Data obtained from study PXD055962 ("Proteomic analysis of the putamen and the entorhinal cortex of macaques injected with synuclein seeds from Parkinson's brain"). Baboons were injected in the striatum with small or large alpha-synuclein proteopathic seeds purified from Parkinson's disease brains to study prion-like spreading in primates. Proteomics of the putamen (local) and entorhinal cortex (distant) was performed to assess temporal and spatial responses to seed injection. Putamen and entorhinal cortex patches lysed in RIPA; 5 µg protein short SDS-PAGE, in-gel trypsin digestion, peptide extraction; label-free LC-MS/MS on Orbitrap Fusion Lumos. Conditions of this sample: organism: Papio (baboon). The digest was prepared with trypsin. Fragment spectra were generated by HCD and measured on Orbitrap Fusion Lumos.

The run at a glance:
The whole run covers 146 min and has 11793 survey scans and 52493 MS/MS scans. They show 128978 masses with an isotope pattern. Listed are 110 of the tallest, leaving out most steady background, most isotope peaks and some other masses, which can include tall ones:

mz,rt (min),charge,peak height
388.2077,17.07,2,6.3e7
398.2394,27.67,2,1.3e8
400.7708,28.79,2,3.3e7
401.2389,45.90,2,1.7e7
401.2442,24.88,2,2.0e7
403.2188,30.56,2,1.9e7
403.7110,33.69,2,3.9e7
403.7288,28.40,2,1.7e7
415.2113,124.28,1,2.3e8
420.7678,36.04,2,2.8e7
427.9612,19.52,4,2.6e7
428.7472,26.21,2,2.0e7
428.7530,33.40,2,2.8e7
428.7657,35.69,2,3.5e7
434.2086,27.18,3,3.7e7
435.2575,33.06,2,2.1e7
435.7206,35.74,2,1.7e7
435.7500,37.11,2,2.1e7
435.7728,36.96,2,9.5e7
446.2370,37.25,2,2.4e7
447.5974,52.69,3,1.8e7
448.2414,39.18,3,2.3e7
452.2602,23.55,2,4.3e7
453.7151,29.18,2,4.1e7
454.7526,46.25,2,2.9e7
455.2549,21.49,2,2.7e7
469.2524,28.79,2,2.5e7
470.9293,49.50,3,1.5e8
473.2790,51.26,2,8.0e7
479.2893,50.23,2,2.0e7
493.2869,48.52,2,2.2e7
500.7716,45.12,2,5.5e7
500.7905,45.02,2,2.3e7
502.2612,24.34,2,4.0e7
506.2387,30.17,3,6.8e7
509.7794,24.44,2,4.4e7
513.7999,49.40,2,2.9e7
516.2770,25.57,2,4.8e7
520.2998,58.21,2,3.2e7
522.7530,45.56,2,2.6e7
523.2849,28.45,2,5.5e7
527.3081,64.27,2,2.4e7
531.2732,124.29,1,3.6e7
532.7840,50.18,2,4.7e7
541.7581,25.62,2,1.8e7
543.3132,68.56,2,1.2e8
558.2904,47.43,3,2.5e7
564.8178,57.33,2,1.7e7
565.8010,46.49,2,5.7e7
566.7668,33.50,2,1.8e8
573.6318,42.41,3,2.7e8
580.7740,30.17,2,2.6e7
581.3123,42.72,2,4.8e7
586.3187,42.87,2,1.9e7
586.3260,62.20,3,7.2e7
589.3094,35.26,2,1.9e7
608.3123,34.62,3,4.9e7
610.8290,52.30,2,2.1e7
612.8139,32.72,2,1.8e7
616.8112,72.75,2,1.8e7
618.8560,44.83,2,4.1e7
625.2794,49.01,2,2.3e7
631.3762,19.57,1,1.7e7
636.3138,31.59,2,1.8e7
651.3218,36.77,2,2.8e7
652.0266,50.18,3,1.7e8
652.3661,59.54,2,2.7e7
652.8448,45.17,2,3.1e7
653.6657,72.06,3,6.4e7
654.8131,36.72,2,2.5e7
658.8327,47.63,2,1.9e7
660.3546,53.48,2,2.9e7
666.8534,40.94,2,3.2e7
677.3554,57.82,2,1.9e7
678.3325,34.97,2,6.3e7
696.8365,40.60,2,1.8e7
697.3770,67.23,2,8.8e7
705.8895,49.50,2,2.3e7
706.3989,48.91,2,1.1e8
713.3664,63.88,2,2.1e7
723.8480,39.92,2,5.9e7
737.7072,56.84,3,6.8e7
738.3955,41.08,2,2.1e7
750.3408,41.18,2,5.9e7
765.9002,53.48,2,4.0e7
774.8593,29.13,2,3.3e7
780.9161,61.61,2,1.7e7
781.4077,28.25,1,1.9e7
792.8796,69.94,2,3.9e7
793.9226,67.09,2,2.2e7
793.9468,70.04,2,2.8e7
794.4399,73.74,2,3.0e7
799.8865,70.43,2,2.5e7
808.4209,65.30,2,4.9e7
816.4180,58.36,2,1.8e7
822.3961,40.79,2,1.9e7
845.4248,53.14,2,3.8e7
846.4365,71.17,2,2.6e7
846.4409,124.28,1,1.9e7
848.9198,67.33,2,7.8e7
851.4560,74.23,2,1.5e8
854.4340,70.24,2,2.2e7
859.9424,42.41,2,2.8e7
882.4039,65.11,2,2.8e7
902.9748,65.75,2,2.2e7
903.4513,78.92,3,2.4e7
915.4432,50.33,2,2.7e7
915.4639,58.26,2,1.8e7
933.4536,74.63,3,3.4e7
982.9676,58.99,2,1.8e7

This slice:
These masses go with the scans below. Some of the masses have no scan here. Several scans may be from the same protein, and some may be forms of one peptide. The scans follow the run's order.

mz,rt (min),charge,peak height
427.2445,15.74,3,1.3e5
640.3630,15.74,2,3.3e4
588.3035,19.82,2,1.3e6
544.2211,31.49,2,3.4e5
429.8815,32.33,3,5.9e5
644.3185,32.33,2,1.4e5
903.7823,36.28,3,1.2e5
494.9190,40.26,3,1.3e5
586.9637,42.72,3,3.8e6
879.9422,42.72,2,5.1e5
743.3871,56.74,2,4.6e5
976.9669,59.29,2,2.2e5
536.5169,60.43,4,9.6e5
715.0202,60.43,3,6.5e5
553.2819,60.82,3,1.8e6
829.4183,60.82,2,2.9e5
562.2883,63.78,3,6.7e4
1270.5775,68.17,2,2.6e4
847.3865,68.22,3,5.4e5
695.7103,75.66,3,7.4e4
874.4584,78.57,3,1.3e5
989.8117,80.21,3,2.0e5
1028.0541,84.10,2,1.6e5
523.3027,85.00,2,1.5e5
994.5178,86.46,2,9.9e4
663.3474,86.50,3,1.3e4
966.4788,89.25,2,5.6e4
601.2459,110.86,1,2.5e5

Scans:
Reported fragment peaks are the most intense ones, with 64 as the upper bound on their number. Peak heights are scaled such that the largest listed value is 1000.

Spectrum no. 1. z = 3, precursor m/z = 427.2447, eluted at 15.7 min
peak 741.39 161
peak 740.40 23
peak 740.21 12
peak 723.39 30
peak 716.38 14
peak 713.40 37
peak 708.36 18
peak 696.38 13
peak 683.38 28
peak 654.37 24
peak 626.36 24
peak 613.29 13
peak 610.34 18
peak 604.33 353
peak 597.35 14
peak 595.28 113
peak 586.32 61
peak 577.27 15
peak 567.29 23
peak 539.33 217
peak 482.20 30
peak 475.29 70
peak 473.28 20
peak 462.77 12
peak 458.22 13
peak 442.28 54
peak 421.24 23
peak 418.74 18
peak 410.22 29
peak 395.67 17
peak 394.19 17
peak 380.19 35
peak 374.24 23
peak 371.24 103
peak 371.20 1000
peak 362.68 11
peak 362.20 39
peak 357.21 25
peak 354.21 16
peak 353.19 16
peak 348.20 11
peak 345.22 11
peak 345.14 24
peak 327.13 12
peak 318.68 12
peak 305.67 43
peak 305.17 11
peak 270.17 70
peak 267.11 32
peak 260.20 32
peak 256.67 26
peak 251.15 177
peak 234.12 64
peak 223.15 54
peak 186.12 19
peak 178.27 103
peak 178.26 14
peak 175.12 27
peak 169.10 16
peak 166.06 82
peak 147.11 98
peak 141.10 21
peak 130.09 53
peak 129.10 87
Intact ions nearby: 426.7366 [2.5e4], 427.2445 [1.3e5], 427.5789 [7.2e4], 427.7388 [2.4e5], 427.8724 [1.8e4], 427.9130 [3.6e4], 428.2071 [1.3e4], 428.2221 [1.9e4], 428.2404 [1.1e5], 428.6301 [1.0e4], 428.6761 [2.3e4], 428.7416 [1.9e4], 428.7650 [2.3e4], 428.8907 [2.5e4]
Putative peptide: RKPSAGGSPAPVR (almost certain)
Fragment matches: 175.12 y1, 371.24 y3, 186.12 y3++, 442.28 y4, 539.33 y5, 270.17 y5++, 626.36 y6, 683.38 y7, 740.40 y8, 597.35 b6, 654.37 b7, 741.39 b8, 354.21 y3-NH3, 305.17 y6-NH3++, 318.68 b7-H2O++, 723.39 b8-H2O, 362.20 b8-H2O++, 713.40 a8, 421.24 precursor-H2O+++, 141.10 PA-CO internal, 169.10 PA internal
Further peaks fit a co-eluting peptide: IHETNLK, 2+, precursor 427.74. Ions: 147.11 y1, 251.15 b2, 260.20 y2, 374.24 y3, 380.19 b3, 475.29 y4, 595.28 b5, 604.33 y5, 708.36 b6

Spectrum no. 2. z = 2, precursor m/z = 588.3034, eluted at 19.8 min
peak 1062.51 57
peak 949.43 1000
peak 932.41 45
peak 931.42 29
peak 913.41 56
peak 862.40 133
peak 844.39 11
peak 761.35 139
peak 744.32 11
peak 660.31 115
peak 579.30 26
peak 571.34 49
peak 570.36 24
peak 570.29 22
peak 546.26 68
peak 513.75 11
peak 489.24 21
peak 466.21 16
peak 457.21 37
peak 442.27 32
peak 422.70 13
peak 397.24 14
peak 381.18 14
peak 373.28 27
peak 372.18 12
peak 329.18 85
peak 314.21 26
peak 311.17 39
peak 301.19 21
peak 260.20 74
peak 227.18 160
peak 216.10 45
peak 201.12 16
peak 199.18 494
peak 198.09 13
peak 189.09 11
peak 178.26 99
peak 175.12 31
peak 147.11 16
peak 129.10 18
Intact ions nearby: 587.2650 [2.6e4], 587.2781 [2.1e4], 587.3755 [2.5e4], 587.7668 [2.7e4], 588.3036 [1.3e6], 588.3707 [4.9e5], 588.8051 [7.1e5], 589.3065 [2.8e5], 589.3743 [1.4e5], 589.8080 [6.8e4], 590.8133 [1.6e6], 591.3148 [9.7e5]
Putative peptide: IISTTNGGQER (almost certain)
Fragment matches: 175.12 y1, 489.24 y4, 546.26 y5, 660.31 y6, 761.35 y7, 381.18 y7++, 862.40 y8, 949.43 y9, 1062.51 y10, 227.18 b2, 314.21 b3, 744.32 y7-NH3, 372.18 y7-H2O++, 844.39 y8-H2O, 422.70 y8-H2O++, 931.42 y9-H2O, 932.41 y9-NH3, 466.21 y9-H2O++, 397.24 b4-H2O, 199.18 a2, 579.30 precursor-H2O++, 189.09 ST internal, 198.09 TN-H2O internal, 201.12 IS internal, 216.10 TN internal

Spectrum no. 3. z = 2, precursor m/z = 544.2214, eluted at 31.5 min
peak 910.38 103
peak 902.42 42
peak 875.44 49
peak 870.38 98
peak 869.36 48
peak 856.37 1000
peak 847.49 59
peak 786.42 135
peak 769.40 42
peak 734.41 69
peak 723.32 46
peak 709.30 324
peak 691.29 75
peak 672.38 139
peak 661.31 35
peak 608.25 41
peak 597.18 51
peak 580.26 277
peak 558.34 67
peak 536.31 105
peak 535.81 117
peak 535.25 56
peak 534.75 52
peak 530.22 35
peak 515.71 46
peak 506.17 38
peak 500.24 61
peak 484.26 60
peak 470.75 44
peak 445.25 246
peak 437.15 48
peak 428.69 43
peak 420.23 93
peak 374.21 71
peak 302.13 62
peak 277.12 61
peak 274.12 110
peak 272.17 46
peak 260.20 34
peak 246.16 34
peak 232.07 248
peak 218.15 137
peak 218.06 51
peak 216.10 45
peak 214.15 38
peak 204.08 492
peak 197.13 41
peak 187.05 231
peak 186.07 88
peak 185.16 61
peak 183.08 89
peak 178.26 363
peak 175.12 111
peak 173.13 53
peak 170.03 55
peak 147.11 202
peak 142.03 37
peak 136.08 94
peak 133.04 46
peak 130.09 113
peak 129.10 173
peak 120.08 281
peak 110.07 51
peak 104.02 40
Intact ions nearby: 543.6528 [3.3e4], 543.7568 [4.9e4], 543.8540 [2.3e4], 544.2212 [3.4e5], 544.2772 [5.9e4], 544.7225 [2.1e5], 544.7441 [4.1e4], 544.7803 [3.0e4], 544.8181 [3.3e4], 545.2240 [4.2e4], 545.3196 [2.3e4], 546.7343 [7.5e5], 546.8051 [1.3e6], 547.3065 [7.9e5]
Putative peptide: unidentified

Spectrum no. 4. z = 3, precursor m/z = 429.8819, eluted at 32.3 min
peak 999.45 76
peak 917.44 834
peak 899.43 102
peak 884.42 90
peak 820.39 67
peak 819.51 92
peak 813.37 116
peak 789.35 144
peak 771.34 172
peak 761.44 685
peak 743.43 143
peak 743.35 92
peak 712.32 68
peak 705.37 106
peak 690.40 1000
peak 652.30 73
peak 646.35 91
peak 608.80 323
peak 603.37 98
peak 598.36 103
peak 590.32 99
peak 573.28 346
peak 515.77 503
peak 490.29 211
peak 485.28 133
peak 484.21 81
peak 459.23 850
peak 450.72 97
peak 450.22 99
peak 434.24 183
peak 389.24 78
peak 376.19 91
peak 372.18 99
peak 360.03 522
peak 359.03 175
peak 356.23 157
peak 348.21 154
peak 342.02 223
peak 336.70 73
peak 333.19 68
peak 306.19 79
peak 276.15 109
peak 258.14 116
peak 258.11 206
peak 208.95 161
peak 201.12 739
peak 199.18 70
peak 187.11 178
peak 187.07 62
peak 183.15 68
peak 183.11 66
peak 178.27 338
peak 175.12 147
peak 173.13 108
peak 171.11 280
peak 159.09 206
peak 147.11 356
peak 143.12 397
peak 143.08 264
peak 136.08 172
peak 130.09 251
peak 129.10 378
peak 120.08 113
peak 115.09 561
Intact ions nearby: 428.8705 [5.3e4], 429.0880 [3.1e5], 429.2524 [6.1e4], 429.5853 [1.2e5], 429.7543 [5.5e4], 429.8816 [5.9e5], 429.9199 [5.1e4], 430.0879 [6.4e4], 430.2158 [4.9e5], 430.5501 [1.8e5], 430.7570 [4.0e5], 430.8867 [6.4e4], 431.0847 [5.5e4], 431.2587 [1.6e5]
Putative peptide: AADLPDRDTWK (almost certain)
Fragment matches: 147.11 y1, 333.19 y2, 434.24 y3, 705.37 y5, 820.39 y6, 917.44 y7, 459.23 y7++, 515.77 y8++, 573.28 y9++, 608.80 y10++, 143.08 b2, 258.11 b3, 129.10 y1-H2O, 130.09 y1-NH3, 899.43 y7-H2O, 450.22 y7-H2O++, 450.72 y7-NH3++, 115.09 a2, 484.21 PDRD internal, 771.34 PDRDTW internal, 159.09 imm. W
Further peaks fit a co-eluting peptide: VASLTLEK, 2+, precursor 430.76. Ions: 171.11 b2, 258.14 b3, 276.15 y2, 389.24 y3, 490.29 y4, 603.37 y5, 690.40 y6, 761.44 y7

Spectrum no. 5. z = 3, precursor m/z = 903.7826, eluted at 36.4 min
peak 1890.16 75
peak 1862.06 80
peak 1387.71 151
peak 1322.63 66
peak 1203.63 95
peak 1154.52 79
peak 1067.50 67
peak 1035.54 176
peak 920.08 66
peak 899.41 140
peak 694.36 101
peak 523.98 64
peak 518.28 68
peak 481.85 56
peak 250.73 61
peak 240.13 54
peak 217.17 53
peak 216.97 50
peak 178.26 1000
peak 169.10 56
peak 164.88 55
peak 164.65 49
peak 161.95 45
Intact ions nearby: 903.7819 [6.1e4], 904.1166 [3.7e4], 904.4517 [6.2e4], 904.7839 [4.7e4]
Putative peptide: ASDEKEPAAPASPAPSPAPSPTPSPPQK (about even)
Fragment matches: 1035.54 y10, 518.28 y10++, 1203.63 y12, 1387.71 y14, 694.36 y14++, 899.41 b9, 1067.50 b11, 1154.52 b12, 1322.63 b14, 240.13 PAA internal

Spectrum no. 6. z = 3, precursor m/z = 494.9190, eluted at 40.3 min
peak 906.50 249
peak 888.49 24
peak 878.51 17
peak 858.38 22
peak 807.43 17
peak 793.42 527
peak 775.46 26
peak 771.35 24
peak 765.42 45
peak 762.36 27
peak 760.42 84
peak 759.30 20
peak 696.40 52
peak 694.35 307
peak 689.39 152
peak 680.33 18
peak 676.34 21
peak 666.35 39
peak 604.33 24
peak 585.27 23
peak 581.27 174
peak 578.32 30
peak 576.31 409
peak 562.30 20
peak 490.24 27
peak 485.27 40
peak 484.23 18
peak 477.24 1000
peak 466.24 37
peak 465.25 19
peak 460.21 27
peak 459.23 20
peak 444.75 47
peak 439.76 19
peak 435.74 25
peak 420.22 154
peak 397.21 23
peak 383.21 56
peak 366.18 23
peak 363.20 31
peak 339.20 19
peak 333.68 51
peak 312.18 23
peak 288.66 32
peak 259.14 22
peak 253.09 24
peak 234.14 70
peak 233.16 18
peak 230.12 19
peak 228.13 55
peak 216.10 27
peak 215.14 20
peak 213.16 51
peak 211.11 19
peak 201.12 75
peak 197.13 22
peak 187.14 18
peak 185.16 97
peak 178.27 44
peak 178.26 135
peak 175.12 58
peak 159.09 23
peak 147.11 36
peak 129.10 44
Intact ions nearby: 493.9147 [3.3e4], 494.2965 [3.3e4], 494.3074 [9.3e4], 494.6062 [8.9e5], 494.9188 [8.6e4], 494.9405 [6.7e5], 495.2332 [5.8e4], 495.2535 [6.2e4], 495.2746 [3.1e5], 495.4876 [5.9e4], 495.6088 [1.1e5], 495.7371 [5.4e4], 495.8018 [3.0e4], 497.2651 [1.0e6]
Putative peptide: AQIVNVSWSADHR (highly likely)
Fragment matches: 175.12 y1, 312.18 y2, 585.27 y5, 771.35 y6, 858.38 y7, 159.09 imm. W
Further peaks fit a co-eluting peptide: SQIHDIVLVGGSTR, 3+, precursor 494.61. Ions: 216.10 b2, 363.20 y3, 420.22 y4, 466.24 b4, 477.24 y5, 576.31 y6, 581.27 b5, 689.39 y7, 694.35 b6, 793.42 b7, 906.50 b8

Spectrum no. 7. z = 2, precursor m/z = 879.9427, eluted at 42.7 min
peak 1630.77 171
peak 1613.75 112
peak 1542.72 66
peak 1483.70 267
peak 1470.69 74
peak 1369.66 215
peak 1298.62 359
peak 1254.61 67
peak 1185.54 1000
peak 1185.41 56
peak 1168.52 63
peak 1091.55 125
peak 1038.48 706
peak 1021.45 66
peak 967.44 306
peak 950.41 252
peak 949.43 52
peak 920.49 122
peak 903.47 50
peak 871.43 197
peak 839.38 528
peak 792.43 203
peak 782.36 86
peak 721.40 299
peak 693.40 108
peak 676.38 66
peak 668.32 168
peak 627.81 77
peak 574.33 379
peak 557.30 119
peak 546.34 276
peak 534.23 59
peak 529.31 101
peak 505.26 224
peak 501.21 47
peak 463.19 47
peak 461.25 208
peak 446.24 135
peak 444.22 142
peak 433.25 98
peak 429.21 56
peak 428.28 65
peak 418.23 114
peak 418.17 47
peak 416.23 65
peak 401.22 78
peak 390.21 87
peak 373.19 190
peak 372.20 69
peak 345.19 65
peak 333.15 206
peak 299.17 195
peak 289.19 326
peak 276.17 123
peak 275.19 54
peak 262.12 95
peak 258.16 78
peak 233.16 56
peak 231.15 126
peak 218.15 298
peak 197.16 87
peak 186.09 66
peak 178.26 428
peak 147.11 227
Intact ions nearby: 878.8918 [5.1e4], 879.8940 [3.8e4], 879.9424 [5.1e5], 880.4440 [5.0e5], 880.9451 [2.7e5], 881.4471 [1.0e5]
Putative peptide: KFNALFAQGNYSEAAK (almost certain)
Fragment matches: 147.11 y1, 218.15 y2, 289.19 y3, 418.23 y4, 505.26 y5, 668.32 y6, 782.36 y7, 839.38 y8, 967.44 y9, 1038.48 y10, 1185.54 y11, 1298.62 y12, 1369.66 y13, 1483.70 y14, 1630.77 y15, 276.17 b2, 390.21 b3, 461.25 b4, 574.33 b5, 721.40 b6, 792.43 b7, 920.49 b8, 1091.55 b10, 1254.61 b11, 627.81 b11++, 1470.69 b13, 949.43 y9-H2O, 950.41 y9-NH3, 1021.45 y10-NH3, 1168.52 y11-NH3, 1613.75 y15-NH3, 258.16 b2-H2O, 372.20 b3-H2O, 373.19 b3-NH3, 444.22 b4-NH3, 557.30 b5-NH3, 903.47 b8-NH3, 433.25 a4, 546.34 a5, 693.40 a6, 871.43 precursor-NH3++, 186.09 NA internal, 262.12 FN internal, 299.17 NAL internal, 333.15 FNA internal, 446.24 FNAL internal, 463.19 QGNY internal

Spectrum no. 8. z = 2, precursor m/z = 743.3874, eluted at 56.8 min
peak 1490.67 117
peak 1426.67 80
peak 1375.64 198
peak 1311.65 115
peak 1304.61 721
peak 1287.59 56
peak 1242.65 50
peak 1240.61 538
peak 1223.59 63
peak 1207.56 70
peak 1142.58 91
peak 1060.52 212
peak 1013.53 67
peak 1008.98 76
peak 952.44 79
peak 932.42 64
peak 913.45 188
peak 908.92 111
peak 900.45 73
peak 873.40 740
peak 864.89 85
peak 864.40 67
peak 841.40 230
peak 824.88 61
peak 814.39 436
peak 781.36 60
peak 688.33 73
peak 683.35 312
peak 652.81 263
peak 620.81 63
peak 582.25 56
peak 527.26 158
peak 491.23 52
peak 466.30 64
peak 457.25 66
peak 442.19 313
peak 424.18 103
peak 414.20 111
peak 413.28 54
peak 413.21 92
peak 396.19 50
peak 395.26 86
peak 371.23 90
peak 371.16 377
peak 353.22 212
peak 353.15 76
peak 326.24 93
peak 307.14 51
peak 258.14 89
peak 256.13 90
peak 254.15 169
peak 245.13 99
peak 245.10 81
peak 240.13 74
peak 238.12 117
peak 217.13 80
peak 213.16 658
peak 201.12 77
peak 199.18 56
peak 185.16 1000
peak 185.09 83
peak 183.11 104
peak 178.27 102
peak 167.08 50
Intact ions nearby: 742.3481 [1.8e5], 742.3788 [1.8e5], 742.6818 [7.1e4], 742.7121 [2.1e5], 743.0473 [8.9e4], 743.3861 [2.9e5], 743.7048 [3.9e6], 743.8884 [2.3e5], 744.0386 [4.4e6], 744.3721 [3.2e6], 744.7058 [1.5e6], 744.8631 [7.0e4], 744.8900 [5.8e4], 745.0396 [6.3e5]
Putative peptide: PFVELDTNLPANR (highly likely)
Fragment matches: 457.25 y4, 900.45 y8, 1013.53 y9, 1142.58 y10, 245.13 b2, 1311.65 b12, 217.13 a2

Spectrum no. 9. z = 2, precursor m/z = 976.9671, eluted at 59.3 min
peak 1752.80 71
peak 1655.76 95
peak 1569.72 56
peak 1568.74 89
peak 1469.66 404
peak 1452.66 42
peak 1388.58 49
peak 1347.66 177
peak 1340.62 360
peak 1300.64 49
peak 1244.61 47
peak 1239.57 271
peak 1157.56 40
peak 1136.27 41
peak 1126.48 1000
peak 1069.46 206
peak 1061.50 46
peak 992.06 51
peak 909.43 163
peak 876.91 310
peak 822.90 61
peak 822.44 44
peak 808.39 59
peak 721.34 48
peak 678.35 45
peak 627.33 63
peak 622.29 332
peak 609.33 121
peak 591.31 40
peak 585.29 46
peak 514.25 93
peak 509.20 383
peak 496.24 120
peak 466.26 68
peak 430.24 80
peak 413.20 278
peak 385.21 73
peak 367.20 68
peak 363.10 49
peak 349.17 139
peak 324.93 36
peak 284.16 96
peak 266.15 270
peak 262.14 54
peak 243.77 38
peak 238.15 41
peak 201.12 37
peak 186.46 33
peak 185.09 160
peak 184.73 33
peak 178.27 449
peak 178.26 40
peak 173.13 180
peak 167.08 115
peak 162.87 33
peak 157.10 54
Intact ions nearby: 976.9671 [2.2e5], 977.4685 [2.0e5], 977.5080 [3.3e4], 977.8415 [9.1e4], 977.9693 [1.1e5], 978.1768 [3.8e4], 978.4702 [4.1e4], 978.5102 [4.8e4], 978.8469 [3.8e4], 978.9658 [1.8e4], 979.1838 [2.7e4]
Putative peptide: SLPSVETLGC[Carbamidomethyl]TSVIC[Carbamidomethyl]SDK (almost certain)
Fragment matches: 262.14 y2, 349.17 y3, 509.20 y4, 622.29 y5, 808.39 y7, 909.43 y8, 1069.46 y9, 1126.48 y10, 1239.57 y11, 1340.62 y12, 1469.66 y13, 1568.74 y14, 1655.76 y15, 876.91 y16++, 201.12 b2, 385.21 b4, 367.20 b4-H2O, 466.26 b5-H2O, 173.13 a2, 157.10 PS-CO internal, 167.08 PS-H2O internal, 185.09 PS internal, 266.15 PSV-H2O internal, 284.16 PSV internal, 363.10 C[Carbamidomethyl]SD internal, 413.20 PSVE internal, 514.25 PSVET internal, 627.33 PSVETL internal

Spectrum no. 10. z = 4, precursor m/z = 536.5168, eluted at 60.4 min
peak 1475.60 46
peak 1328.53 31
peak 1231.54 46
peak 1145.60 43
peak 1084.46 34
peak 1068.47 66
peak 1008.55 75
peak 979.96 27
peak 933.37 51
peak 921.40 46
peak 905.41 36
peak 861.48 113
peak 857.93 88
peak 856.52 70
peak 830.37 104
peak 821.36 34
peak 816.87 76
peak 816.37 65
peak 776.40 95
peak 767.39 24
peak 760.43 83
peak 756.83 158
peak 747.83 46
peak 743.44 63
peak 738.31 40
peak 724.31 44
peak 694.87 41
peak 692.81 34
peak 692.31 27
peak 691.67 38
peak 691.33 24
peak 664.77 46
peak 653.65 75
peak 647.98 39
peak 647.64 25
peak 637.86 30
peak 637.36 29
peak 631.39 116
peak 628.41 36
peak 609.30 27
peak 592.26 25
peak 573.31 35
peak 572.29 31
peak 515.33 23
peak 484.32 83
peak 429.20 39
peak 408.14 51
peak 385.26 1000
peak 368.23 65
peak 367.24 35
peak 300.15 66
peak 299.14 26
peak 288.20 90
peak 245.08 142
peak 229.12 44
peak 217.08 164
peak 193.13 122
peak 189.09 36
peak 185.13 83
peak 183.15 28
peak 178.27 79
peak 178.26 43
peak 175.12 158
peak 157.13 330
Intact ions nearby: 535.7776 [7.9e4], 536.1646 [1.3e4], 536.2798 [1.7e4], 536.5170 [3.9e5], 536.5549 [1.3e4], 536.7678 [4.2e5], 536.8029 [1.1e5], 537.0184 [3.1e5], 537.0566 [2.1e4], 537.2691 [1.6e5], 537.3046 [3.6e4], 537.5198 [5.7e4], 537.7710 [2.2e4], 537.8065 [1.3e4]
Putative peptide: ALDEYYDKHFTEFVPLR (almost certain)
Fragment matches: 175.12 y1, 288.20 y2, 385.26 y3, 193.13 y3++, 484.32 y4, 631.39 y5, 760.43 y6, 861.48 y7, 1008.55 y8, 1145.60 y9, 573.31 y9++, 637.36 y10++, 694.87 y11++, 776.40 y12++, 857.93 y13++, 572.29 y13+++, 979.96 y15++, 653.65 y15+++, 691.33 y16+++, 185.13 b2, 300.15 b3, 429.20 b4, 592.26 b5, 692.31 b11++, 756.83 b12++, 830.37 b13++, 367.24 y3-H2O, 368.23 y3-NH3, 767.39 y12-H2O++, 747.83 b12-H2O++, 821.36 b13-H2O++, 157.13 a2, 217.08 DE-CO internal, 229.12 LD internal, 245.08 DE internal, 408.14 DEY internal, 637.86 y10++ isotope, 691.67 y16+++ isotope, 692.81 b11++ isotope

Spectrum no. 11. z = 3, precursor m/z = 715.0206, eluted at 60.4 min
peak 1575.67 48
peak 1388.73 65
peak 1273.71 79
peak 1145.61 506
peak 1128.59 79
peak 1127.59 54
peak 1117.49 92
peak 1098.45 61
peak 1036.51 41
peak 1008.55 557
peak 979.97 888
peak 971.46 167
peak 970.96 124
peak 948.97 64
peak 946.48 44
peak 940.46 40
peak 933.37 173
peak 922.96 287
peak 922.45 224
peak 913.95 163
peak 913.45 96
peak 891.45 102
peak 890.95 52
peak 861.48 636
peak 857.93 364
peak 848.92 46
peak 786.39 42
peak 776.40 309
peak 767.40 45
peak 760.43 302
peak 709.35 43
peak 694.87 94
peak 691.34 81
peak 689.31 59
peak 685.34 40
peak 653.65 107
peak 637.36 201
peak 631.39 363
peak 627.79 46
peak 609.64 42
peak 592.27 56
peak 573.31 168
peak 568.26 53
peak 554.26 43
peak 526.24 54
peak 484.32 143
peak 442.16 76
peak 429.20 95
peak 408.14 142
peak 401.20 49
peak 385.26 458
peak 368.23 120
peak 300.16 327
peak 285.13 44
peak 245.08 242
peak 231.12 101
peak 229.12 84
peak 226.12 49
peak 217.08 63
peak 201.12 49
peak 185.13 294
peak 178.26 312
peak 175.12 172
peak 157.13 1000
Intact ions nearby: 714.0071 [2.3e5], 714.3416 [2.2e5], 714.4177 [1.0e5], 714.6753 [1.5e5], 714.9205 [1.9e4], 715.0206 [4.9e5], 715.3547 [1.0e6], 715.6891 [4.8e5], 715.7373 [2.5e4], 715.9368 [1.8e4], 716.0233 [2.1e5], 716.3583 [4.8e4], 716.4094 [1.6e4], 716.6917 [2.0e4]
Same neutral mass as scan 10, at another charge and at about the same time. Recurring here: scan 10's y9++, y10++, y11++, y12++, y13++, y15++, y15+++ and y16+++.
Putative peptide: ALDEYYDKHFTEFVPLR (almost certain)
Fragment matches: 175.12 y1, 385.26 y3, 484.32 y4, 631.39 y5, 760.43 y6, 861.48 y7, 1008.55 y8, 1145.61 y9, 573.31 y9++, 1273.71 y10, 637.36 y10++, 1388.73 y11, 694.87 y11++, 776.40 y12++, 857.93 y13++, 922.45 y14++, 979.97 y15++, 653.65 y15+++, 1036.51 y16++, 691.34 y16+++, 185.13 b2, 300.16 b3, 429.20 b4, 592.27 b5, 568.26 b9++, 368.23 y3-NH3, 1128.59 y9-NH3, 767.40 y12-H2O++, 848.92 y13-H2O++, 913.45 y14-H2O++, 970.96 y15-H2O++, 971.46 y15-NH3++, 1117.49 b9-H2O, 157.13 a2, 401.20 a4, 709.35 precursor-NH3+++, 201.12 LD-CO internal, 217.08 DE-CO internal, 229.12 LD internal, 245.08 DE internal, 285.13 HF internal, 408.14 DEY internal, 442.16 YYD internal, 913.95 y14-H2O++ isotope, 922.96 y14++ isotope

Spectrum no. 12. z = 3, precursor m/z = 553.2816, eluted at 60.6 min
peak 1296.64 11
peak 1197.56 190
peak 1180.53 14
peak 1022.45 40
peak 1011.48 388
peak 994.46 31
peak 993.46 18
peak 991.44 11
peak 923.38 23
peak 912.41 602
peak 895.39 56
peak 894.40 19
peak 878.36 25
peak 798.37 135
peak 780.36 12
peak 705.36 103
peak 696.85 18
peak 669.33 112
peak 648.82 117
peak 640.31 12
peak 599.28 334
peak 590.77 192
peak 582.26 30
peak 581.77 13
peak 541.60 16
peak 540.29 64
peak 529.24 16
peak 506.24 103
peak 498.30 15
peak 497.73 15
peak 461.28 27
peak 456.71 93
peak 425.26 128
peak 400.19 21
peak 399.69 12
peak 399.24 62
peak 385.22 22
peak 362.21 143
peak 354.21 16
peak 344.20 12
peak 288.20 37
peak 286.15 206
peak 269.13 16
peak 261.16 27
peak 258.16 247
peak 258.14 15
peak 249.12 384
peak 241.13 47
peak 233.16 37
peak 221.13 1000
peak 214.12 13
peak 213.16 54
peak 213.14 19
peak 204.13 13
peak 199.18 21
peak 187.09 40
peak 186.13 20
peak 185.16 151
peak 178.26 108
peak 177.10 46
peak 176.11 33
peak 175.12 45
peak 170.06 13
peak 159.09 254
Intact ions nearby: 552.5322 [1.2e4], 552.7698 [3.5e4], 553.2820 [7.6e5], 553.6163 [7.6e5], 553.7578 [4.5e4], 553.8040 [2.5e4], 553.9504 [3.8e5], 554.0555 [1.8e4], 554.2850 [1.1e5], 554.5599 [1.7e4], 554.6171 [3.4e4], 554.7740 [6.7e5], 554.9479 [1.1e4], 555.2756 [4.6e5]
Putative peptide: TFLVWVNEEDHLR (almost certain)
Fragment matches: 175.12 y1, 288.20 y2, 425.26 y3, 540.29 y4, 669.33 y5, 798.37 y6, 399.69 y6++, 912.41 y7, 456.71 y7++, 1011.48 y8, 506.24 y8++, 1197.56 y9, 599.28 y9++, 1296.64 y10, 648.82 y10++, 705.36 y11++, 249.12 b2, 362.21 b3, 461.28 b4, 780.36 y6-H2O, 894.40 y7-H2O, 895.39 y7-NH3, 993.46 y8-H2O, 994.46 y8-NH3, 497.73 y8-NH3++, 1180.53 y9-NH3, 590.77 y9-NH3++, 640.31 y10-NH3++, 696.85 y11-NH3++, 344.20 b3-H2O, 221.13 a2, 185.16 LV-CO internal, 213.16 LV internal, 214.12 VN internal, 233.16 FL-CO internal, 258.16 VW-CO internal, 261.16 FL internal, 286.15 VW internal, 385.22 VWV internal, 399.24 LVW internal, 400.19 WVN internal, 498.30 LVWV internal, 529.24 WVNE internal, 159.09 imm. W

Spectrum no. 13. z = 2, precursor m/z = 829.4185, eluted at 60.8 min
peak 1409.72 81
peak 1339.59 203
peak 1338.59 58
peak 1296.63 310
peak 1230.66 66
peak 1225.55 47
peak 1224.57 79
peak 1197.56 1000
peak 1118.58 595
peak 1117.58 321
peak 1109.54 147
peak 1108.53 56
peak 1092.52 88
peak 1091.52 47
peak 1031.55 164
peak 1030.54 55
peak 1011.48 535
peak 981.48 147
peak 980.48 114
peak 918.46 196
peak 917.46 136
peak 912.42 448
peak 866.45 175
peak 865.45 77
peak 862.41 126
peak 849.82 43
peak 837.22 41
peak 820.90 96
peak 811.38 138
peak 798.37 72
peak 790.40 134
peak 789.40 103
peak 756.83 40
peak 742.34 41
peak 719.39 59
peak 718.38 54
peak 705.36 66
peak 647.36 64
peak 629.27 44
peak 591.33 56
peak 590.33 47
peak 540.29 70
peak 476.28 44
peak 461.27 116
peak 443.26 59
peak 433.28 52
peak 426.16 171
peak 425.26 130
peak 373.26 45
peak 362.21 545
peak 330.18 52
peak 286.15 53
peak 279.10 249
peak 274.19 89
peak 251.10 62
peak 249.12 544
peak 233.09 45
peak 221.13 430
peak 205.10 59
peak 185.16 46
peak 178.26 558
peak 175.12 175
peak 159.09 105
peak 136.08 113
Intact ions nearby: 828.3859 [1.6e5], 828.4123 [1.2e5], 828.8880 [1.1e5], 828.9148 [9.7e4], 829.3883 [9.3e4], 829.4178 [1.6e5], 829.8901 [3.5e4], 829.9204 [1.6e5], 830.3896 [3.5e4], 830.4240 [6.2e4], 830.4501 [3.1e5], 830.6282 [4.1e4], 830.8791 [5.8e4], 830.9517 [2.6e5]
The same neutral mass as scan 12, at another charge and at about the same time. The peaks in common include that scan's y3, y4, y6, y7, y8, y9, y10 and y11++.
Putative peptide: TFLVWVNEEDHLR (almost certain)
Fragment matches: 175.12 y1, 425.26 y3, 540.29 y4, 798.37 y6, 912.42 y7, 1011.48 y8, 1197.56 y9, 1296.63 y10, 1409.72 y11, 705.36 y11++, 249.12 b2, 362.21 b3, 461.27 b4, 647.36 b5, 443.26 b4-H2O, 221.13 a2, 433.28 a4, 820.90 precursor-NH3++, 286.15 VW internal, 159.09 imm. W
Further peaks fit a co-eluting peptide: FGIDDQDFQNSLTR, 2+, precursor 828.39. Ions: 205.10 b2, 476.28 y4, 590.33 y5, 718.38 y6, 865.45 y7, 980.48 y8, 1108.53 y9, 1338.59 y11

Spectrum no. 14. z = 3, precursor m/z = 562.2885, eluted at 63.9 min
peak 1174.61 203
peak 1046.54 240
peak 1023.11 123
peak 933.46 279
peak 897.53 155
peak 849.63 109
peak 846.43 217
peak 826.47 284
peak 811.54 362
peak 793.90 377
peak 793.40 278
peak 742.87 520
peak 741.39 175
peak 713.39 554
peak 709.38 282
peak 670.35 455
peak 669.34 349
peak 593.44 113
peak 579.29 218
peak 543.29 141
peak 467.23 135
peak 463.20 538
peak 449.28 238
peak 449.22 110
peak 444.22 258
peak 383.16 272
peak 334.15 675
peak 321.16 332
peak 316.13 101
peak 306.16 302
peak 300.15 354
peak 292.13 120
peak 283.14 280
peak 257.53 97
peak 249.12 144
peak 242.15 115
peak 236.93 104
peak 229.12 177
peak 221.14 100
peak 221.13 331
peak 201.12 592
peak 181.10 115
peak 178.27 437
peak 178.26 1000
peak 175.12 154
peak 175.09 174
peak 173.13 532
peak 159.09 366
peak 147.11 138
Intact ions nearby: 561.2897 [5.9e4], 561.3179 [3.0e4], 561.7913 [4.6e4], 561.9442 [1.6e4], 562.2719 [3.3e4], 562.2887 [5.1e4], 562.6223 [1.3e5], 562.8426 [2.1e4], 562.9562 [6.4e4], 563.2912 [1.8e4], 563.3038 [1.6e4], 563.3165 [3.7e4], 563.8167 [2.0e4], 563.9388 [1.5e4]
Putative peptide: VTFYQLSHFLQC[Propionamide]K (highly likely)
Fragment matches: 147.11 y1, 321.16 y2, 449.22 y3, 709.38 y5, 846.43 y6, 933.46 y7, 467.23 y7++, 1046.54 y8, 1174.61 y9, 669.34 y10++, 742.87 y11++, 793.40 y12++, 201.12 b2, 579.29 y9-NH3++, 173.13 a2, 793.90 y12++ isotope

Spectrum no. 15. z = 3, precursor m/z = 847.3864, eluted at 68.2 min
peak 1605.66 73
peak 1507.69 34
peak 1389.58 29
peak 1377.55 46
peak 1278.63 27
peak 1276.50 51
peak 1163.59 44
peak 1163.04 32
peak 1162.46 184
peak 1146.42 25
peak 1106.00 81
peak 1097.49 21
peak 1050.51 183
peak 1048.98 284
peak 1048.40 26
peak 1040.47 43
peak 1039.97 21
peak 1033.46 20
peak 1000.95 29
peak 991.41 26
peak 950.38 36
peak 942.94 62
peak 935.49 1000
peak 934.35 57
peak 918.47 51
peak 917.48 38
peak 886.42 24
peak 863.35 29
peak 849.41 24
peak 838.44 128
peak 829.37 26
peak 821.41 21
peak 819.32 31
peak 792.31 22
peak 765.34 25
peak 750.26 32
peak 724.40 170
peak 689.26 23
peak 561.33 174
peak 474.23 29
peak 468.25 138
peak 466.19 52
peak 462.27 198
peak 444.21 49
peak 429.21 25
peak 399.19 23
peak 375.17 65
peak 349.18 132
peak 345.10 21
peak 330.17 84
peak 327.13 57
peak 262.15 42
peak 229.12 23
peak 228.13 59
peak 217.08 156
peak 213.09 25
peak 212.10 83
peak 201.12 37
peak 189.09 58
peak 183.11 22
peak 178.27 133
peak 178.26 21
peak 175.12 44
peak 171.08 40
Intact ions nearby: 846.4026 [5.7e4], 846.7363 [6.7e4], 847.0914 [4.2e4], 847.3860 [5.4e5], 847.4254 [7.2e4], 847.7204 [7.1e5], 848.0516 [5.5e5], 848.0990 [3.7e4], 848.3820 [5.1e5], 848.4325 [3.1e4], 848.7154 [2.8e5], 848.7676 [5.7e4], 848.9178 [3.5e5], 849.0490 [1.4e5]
Putative peptide: TDLNPDNLQGGDDLDPNYVLSSR with a sodium ion in place of a proton (+21.982 Da); the site is not settled (highly likely)
Fragment matches: 175.12 y1, 262.15 y2, 349.18 y3, 462.27 y4, 561.33 y5, 724.40 y6, 838.44 y7, 935.49 y8, 468.25 y8++, 1050.51 y9, 1163.59 y10, 1278.63 y11, 1507.69 y14, 1048.98 y19++, 1106.00 y20++, 217.08 b2, 330.17 b3, 444.21 b4, 792.31 b7, 1033.46 b9, 1377.55 b13, 1605.66 b15, 821.41 y7-NH3, 917.48 y8-H2O, 918.47 y8-NH3, 1039.97 y19-H2O++, 1040.47 y19-NH3++, 1097.49 y20-NH3++, 189.09 a2, 183.11 LS-H2O internal, 201.12 LS internal, 212.10 NP internal, 213.09 DP internal, 228.13 LN internal, 229.12 DL internal, 327.13 DPN internal, 345.10 GGDD internal, 375.17 PNY internal, 474.23 PNYV internal

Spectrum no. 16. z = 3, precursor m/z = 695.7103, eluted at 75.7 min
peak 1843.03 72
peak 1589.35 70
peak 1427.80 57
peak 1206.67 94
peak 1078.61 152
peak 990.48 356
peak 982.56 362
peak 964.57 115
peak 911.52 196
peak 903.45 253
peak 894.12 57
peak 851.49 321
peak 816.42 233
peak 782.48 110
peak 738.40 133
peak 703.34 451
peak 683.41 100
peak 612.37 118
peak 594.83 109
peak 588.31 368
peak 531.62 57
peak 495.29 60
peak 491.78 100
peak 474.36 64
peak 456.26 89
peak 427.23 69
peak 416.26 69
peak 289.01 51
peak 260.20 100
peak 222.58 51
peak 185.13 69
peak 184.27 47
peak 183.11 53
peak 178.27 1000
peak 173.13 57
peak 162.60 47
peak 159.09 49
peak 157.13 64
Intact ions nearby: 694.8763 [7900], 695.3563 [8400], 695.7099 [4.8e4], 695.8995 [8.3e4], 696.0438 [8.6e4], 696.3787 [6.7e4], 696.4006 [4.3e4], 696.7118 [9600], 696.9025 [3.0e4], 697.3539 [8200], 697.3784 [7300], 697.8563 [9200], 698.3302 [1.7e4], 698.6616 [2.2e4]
Putative peptide: AIEK[Carbamidomethyl]LAVEALSSLDGDLAGR (more likely than not)
Fragment matches: 416.26 y4, 588.31 y6, 703.34 y7, 816.42 y8, 903.45 y9, 990.48 y10, 185.13 b2, 612.37 b5, 683.41 b6, 782.48 b7, 911.52 b8, 456.26 b8++, 982.56 b9, 491.78 b9++, 1078.61 b10-NH3, 157.13 a2

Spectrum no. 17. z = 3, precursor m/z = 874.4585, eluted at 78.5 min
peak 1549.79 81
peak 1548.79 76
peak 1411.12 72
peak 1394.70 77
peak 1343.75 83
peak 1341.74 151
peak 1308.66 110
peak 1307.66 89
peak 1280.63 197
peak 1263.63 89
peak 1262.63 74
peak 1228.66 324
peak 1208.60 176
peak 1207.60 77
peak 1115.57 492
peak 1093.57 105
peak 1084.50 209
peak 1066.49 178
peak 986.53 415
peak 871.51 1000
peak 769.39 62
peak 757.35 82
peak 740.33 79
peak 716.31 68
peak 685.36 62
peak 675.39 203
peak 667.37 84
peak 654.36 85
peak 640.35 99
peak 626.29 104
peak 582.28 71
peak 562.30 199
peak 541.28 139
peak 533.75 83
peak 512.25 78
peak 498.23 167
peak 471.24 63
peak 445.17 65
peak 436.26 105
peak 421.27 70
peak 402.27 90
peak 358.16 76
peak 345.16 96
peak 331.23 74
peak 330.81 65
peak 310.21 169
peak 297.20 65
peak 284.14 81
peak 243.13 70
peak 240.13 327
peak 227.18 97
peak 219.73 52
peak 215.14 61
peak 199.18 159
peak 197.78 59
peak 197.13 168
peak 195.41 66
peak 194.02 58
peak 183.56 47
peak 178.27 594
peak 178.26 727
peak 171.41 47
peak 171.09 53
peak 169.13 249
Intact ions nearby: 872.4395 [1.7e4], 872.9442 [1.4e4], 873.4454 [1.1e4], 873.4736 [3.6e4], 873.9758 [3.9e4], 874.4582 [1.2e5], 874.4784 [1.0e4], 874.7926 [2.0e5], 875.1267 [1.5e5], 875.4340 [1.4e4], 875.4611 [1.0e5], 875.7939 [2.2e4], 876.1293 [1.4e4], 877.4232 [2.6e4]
Putative peptide: EKPWVDQNSPVLLEDPVLC[Carbamidomethyl]ALAK (almost certain)
Fragment matches: 331.23 y3, 402.27 y4, 562.30 y5, 675.39 y6, 871.51 y8, 436.26 y8++, 986.53 y9, 1115.57 y10, 1228.66 y11, 1341.74 y12, 541.28 b4, 640.35 b5, 1084.50 b9, 1280.63 b11, 240.13 b2-H2O, 1066.49 b9-H2O, 533.75 b9-H2O++, 582.28 b10-H2O++, 169.13 PV-CO internal, 197.13 PV internal, 199.18 LL-CO internal, 215.14 LE-CO internal, 227.18 LL internal, 243.13 LE internal, 284.14 PW internal, 310.21 PVL internal, 345.16 LC[Carbamidomethyl]A internal, 358.16 LED internal, 445.17 DQNS internal, 471.24 LLED internal, 498.23 PWVD internal, 626.29 PWVDQ internal, 654.36 PVLC[Carbamidomethyl]AL internal, 667.37 PVLLED internal, 740.33 PWVDQN internal

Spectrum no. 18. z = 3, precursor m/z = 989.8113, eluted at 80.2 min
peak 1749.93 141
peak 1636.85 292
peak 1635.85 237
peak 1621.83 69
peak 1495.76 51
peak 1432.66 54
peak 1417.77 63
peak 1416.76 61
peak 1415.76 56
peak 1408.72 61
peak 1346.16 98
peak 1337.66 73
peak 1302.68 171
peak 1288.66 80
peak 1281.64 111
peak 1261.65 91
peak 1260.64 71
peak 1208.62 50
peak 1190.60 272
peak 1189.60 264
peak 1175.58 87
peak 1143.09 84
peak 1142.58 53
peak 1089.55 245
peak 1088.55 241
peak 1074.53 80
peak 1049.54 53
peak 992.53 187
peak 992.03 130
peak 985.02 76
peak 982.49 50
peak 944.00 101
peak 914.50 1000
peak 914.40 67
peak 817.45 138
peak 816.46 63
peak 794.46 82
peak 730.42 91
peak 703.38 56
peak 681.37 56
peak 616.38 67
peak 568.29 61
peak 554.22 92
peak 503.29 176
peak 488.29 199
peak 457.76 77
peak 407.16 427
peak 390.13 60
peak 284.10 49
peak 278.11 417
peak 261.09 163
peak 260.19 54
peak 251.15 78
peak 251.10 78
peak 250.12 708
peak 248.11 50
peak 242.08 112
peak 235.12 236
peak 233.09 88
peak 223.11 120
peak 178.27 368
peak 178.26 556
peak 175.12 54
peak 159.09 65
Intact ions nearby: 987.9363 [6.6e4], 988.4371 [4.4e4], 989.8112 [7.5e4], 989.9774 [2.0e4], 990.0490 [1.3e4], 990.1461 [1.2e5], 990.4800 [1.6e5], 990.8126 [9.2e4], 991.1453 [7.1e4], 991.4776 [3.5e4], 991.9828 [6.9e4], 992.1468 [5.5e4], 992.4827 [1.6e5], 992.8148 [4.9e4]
Putative peptide: NYEFMWNPHLGYILTC[Propionamide]PSNLGTGLR (highly likely)
Fragment matches: 175.12 y1, 503.29 y5, 616.38 y6, 730.42 y7, 817.45 y8, 914.50 y9, 457.76 y9++, 1088.55 y10, 1189.60 y11, 1302.68 y12, 1415.76 y13, 1635.85 y15, 992.03 y18++, 278.11 b2, 407.16 b3, 554.22 b4, 261.09 b2-NH3, 390.13 b3-NH3, 250.12 a2, 235.12 PH internal, 251.15 HL internal, 568.29 PHLGY internal, 681.37 PHLGYI internal, 159.09 imm. W, 992.53 y18++ isotope, 1089.55 y10 isotope, 1190.60 y11 isotope, 1416.76 y13 isotope, 1417.77 y13 2nd isotope, 1636.85 y15 isotope

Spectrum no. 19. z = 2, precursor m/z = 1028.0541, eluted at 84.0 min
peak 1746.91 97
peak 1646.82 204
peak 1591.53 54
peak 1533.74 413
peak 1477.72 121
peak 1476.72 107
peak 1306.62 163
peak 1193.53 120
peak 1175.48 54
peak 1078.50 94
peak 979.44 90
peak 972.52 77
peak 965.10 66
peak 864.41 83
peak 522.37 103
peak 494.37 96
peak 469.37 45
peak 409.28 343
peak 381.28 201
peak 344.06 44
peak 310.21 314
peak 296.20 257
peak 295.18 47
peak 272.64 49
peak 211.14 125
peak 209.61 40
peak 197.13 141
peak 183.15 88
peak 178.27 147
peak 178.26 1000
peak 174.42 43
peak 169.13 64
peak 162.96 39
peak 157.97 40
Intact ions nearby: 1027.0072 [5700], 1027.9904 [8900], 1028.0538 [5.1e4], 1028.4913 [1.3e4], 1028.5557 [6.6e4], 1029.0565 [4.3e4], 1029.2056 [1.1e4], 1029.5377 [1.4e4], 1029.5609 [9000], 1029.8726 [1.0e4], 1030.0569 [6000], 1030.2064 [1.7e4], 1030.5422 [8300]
Putative peptide: LPVVIGGLLDVDC[Carbamidomethyl]SE[Methyl]DVIK (about even); or LPVVIGGLLDVDC[Carbamidomethyl]SED[Methyl]VIK (about even)
Fragment matches for the leading candidate: 864.41 y7, 979.44 y8, 1078.50 y9, 1193.53 y10, 1306.62 y11, 1476.72 y13, 1533.74 y14, 1646.82 y15, 211.14 b2, 310.21 b3, 409.28 b4, 522.37 b5, 183.15 a2, 381.28 a4, 494.37 a5, 169.13 PV-CO internal, 197.13 PV internal, 296.20 PVV internal, 1477.72 y13 isotope

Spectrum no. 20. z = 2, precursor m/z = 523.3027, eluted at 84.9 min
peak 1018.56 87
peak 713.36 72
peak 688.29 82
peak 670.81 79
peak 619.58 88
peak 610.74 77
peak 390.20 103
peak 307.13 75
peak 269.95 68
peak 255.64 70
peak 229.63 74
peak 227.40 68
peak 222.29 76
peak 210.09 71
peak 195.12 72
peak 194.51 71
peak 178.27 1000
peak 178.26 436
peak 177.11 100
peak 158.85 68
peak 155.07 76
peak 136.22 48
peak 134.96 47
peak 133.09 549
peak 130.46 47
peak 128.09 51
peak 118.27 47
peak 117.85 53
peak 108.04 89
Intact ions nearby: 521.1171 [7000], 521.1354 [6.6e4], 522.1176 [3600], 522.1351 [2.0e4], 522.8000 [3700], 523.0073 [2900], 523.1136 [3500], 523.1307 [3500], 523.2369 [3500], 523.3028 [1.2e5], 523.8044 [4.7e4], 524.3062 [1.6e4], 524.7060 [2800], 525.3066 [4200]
Putative peptide: KKPKSSENK (about even)
Fragment matches: 390.20 y3

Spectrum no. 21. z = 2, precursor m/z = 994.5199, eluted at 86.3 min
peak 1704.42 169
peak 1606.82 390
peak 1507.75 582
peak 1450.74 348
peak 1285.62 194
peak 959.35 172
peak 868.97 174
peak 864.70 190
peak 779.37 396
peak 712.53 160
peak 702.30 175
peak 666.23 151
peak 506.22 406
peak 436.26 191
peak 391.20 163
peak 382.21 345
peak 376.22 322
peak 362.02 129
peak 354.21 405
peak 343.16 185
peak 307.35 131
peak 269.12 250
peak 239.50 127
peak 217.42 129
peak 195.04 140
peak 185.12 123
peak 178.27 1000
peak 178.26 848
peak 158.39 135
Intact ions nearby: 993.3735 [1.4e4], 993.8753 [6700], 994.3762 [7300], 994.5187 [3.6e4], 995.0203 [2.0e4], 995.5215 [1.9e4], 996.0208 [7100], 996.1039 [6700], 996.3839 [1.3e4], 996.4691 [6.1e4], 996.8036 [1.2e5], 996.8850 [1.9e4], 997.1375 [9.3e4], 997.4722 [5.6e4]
Putative peptide: GPNIVGPYGLLQPFADAMK (highly likely)
Fragment matches: 779.37 y7, 1450.74 y13, 1507.75 y14, 1606.82 y15, 269.12 b3, 382.21 b4, 354.21 a4

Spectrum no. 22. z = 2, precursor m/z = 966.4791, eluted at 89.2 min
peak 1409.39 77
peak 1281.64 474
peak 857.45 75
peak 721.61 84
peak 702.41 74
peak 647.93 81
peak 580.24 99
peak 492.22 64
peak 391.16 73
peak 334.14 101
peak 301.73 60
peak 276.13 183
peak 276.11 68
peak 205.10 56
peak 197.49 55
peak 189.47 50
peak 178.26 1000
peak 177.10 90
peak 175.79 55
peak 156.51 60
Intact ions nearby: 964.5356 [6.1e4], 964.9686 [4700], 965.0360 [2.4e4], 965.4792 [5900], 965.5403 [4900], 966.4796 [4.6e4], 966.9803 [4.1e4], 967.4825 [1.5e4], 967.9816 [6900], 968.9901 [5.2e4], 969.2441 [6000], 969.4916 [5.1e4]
Putative peptide: GFAFDIPGFYDSGLLQGK (about even)
Fragment matches: 702.41 y7, 1281.64 y12, 205.10 b2, 276.13 b3, 177.10 a2, 334.14 AFD internal, 580.24 PGFYD internal

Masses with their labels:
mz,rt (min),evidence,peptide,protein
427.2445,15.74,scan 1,RKPSAGGSPAPVR,MAP7D1
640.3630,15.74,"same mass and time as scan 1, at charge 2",RKPSAGGSPAPVR,MAP7D1
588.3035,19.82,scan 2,IISTTNGGQER,MAOB
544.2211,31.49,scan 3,unknown,-
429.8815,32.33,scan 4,AADLPDRDTWK,SLC6A1
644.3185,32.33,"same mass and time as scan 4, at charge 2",AADLPDRDTWK,SLC6A1
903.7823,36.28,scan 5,ASDEKEPAAPASPAPSPAPSPTPSPPQK (uncertain),"MAP7D1, if the peptide is right"
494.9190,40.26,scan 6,AQIVNVSWSADHR,DBT
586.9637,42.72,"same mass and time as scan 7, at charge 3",KFNALFAQGNYSEAAK,CLTC
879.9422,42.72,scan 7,KFNALFAQGNYSEAAK,CLTC
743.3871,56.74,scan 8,PFVELDTNLPANR,D-dopachrome decarboxylase (A0A2I3MQY4)
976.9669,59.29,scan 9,SLPSVETLGC[Carbamidomethyl]TSVIC[Carbamidomethyl]SDK,ATP2A2
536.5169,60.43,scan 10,ALDEYYDKHFTEFVPLR,ATP6V1A
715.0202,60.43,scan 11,ALDEYYDKHFTEFVPLR,ATP6V1A
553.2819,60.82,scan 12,TFLVWVNEEDHLR,CKB
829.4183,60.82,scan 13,TFLVWVNEEDHLR,CKB
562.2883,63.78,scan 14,VTFYQLSHFLQC[Propionamide]K,ATP2A2
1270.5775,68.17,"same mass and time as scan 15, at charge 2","TDLNPDNLQGGDDLDPNYVLSSR, carrying a sodium ion in place of a proton (+21.982 Da) at an undetermined site",CKB
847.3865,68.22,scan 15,"TDLNPDNLQGGDDLDPNYVLSSR, carrying a sodium ion in place of a proton (+21.982 Da) at an undetermined site",CKB
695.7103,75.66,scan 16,AIEK[Carbamidomethyl]LAVEALSSLDGDLAGR (uncertain),"CKB, if the peptide is right"
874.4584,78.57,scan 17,EKPWVDQNSPVLLEDPVLC[Carbamidomethyl]ALAK,AKR1C1
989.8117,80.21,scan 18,NYEFMWNPHLGYILTC[Propionamide]PSNLGTGLR,CKB
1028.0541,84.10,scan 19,LPVVIGGLLDVDC[Carbamidomethyl]SE[Methyl]DVIK (site uncertain),CLTC
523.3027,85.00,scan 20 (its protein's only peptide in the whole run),KKPKSSENK (uncertain),"DPY19L4, if the peptide is right (rests on one peptide)"
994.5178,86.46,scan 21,GPNIVGPYGLLQPFADAMK,ND1
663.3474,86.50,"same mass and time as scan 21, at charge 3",GPNIVGPYGLLQPFADAMK,ND1
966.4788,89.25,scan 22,GFAFDIPGFYDSGLLQGK (uncertain),"NQO2, if the peptide is right"
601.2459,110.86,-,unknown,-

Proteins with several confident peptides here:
- Scans 7 and 19: 2 peptides of Clathrin heavy chain (CLTC, A0A096P4W8, Papio anubis). These scans cover residues 371-386 and 816-834 of its 1679 residues.
- Scans 9 and 14: 2 peptides of Calcium-transporting ATPase (ATP2A2, A0A2I3LTI8, Papio anubis). These scans cover residues 335-352 and 862-874 of its 1040 residues.
- Scans 12, 13, 15 and 18: 3 peptides of Creatine kinase B-type (CKB, A0A096NJY5, Papio anubis). These scans cover residues 120-142, 236-248 and 280-304 of its 393 residues. Scan 16 may belong here too.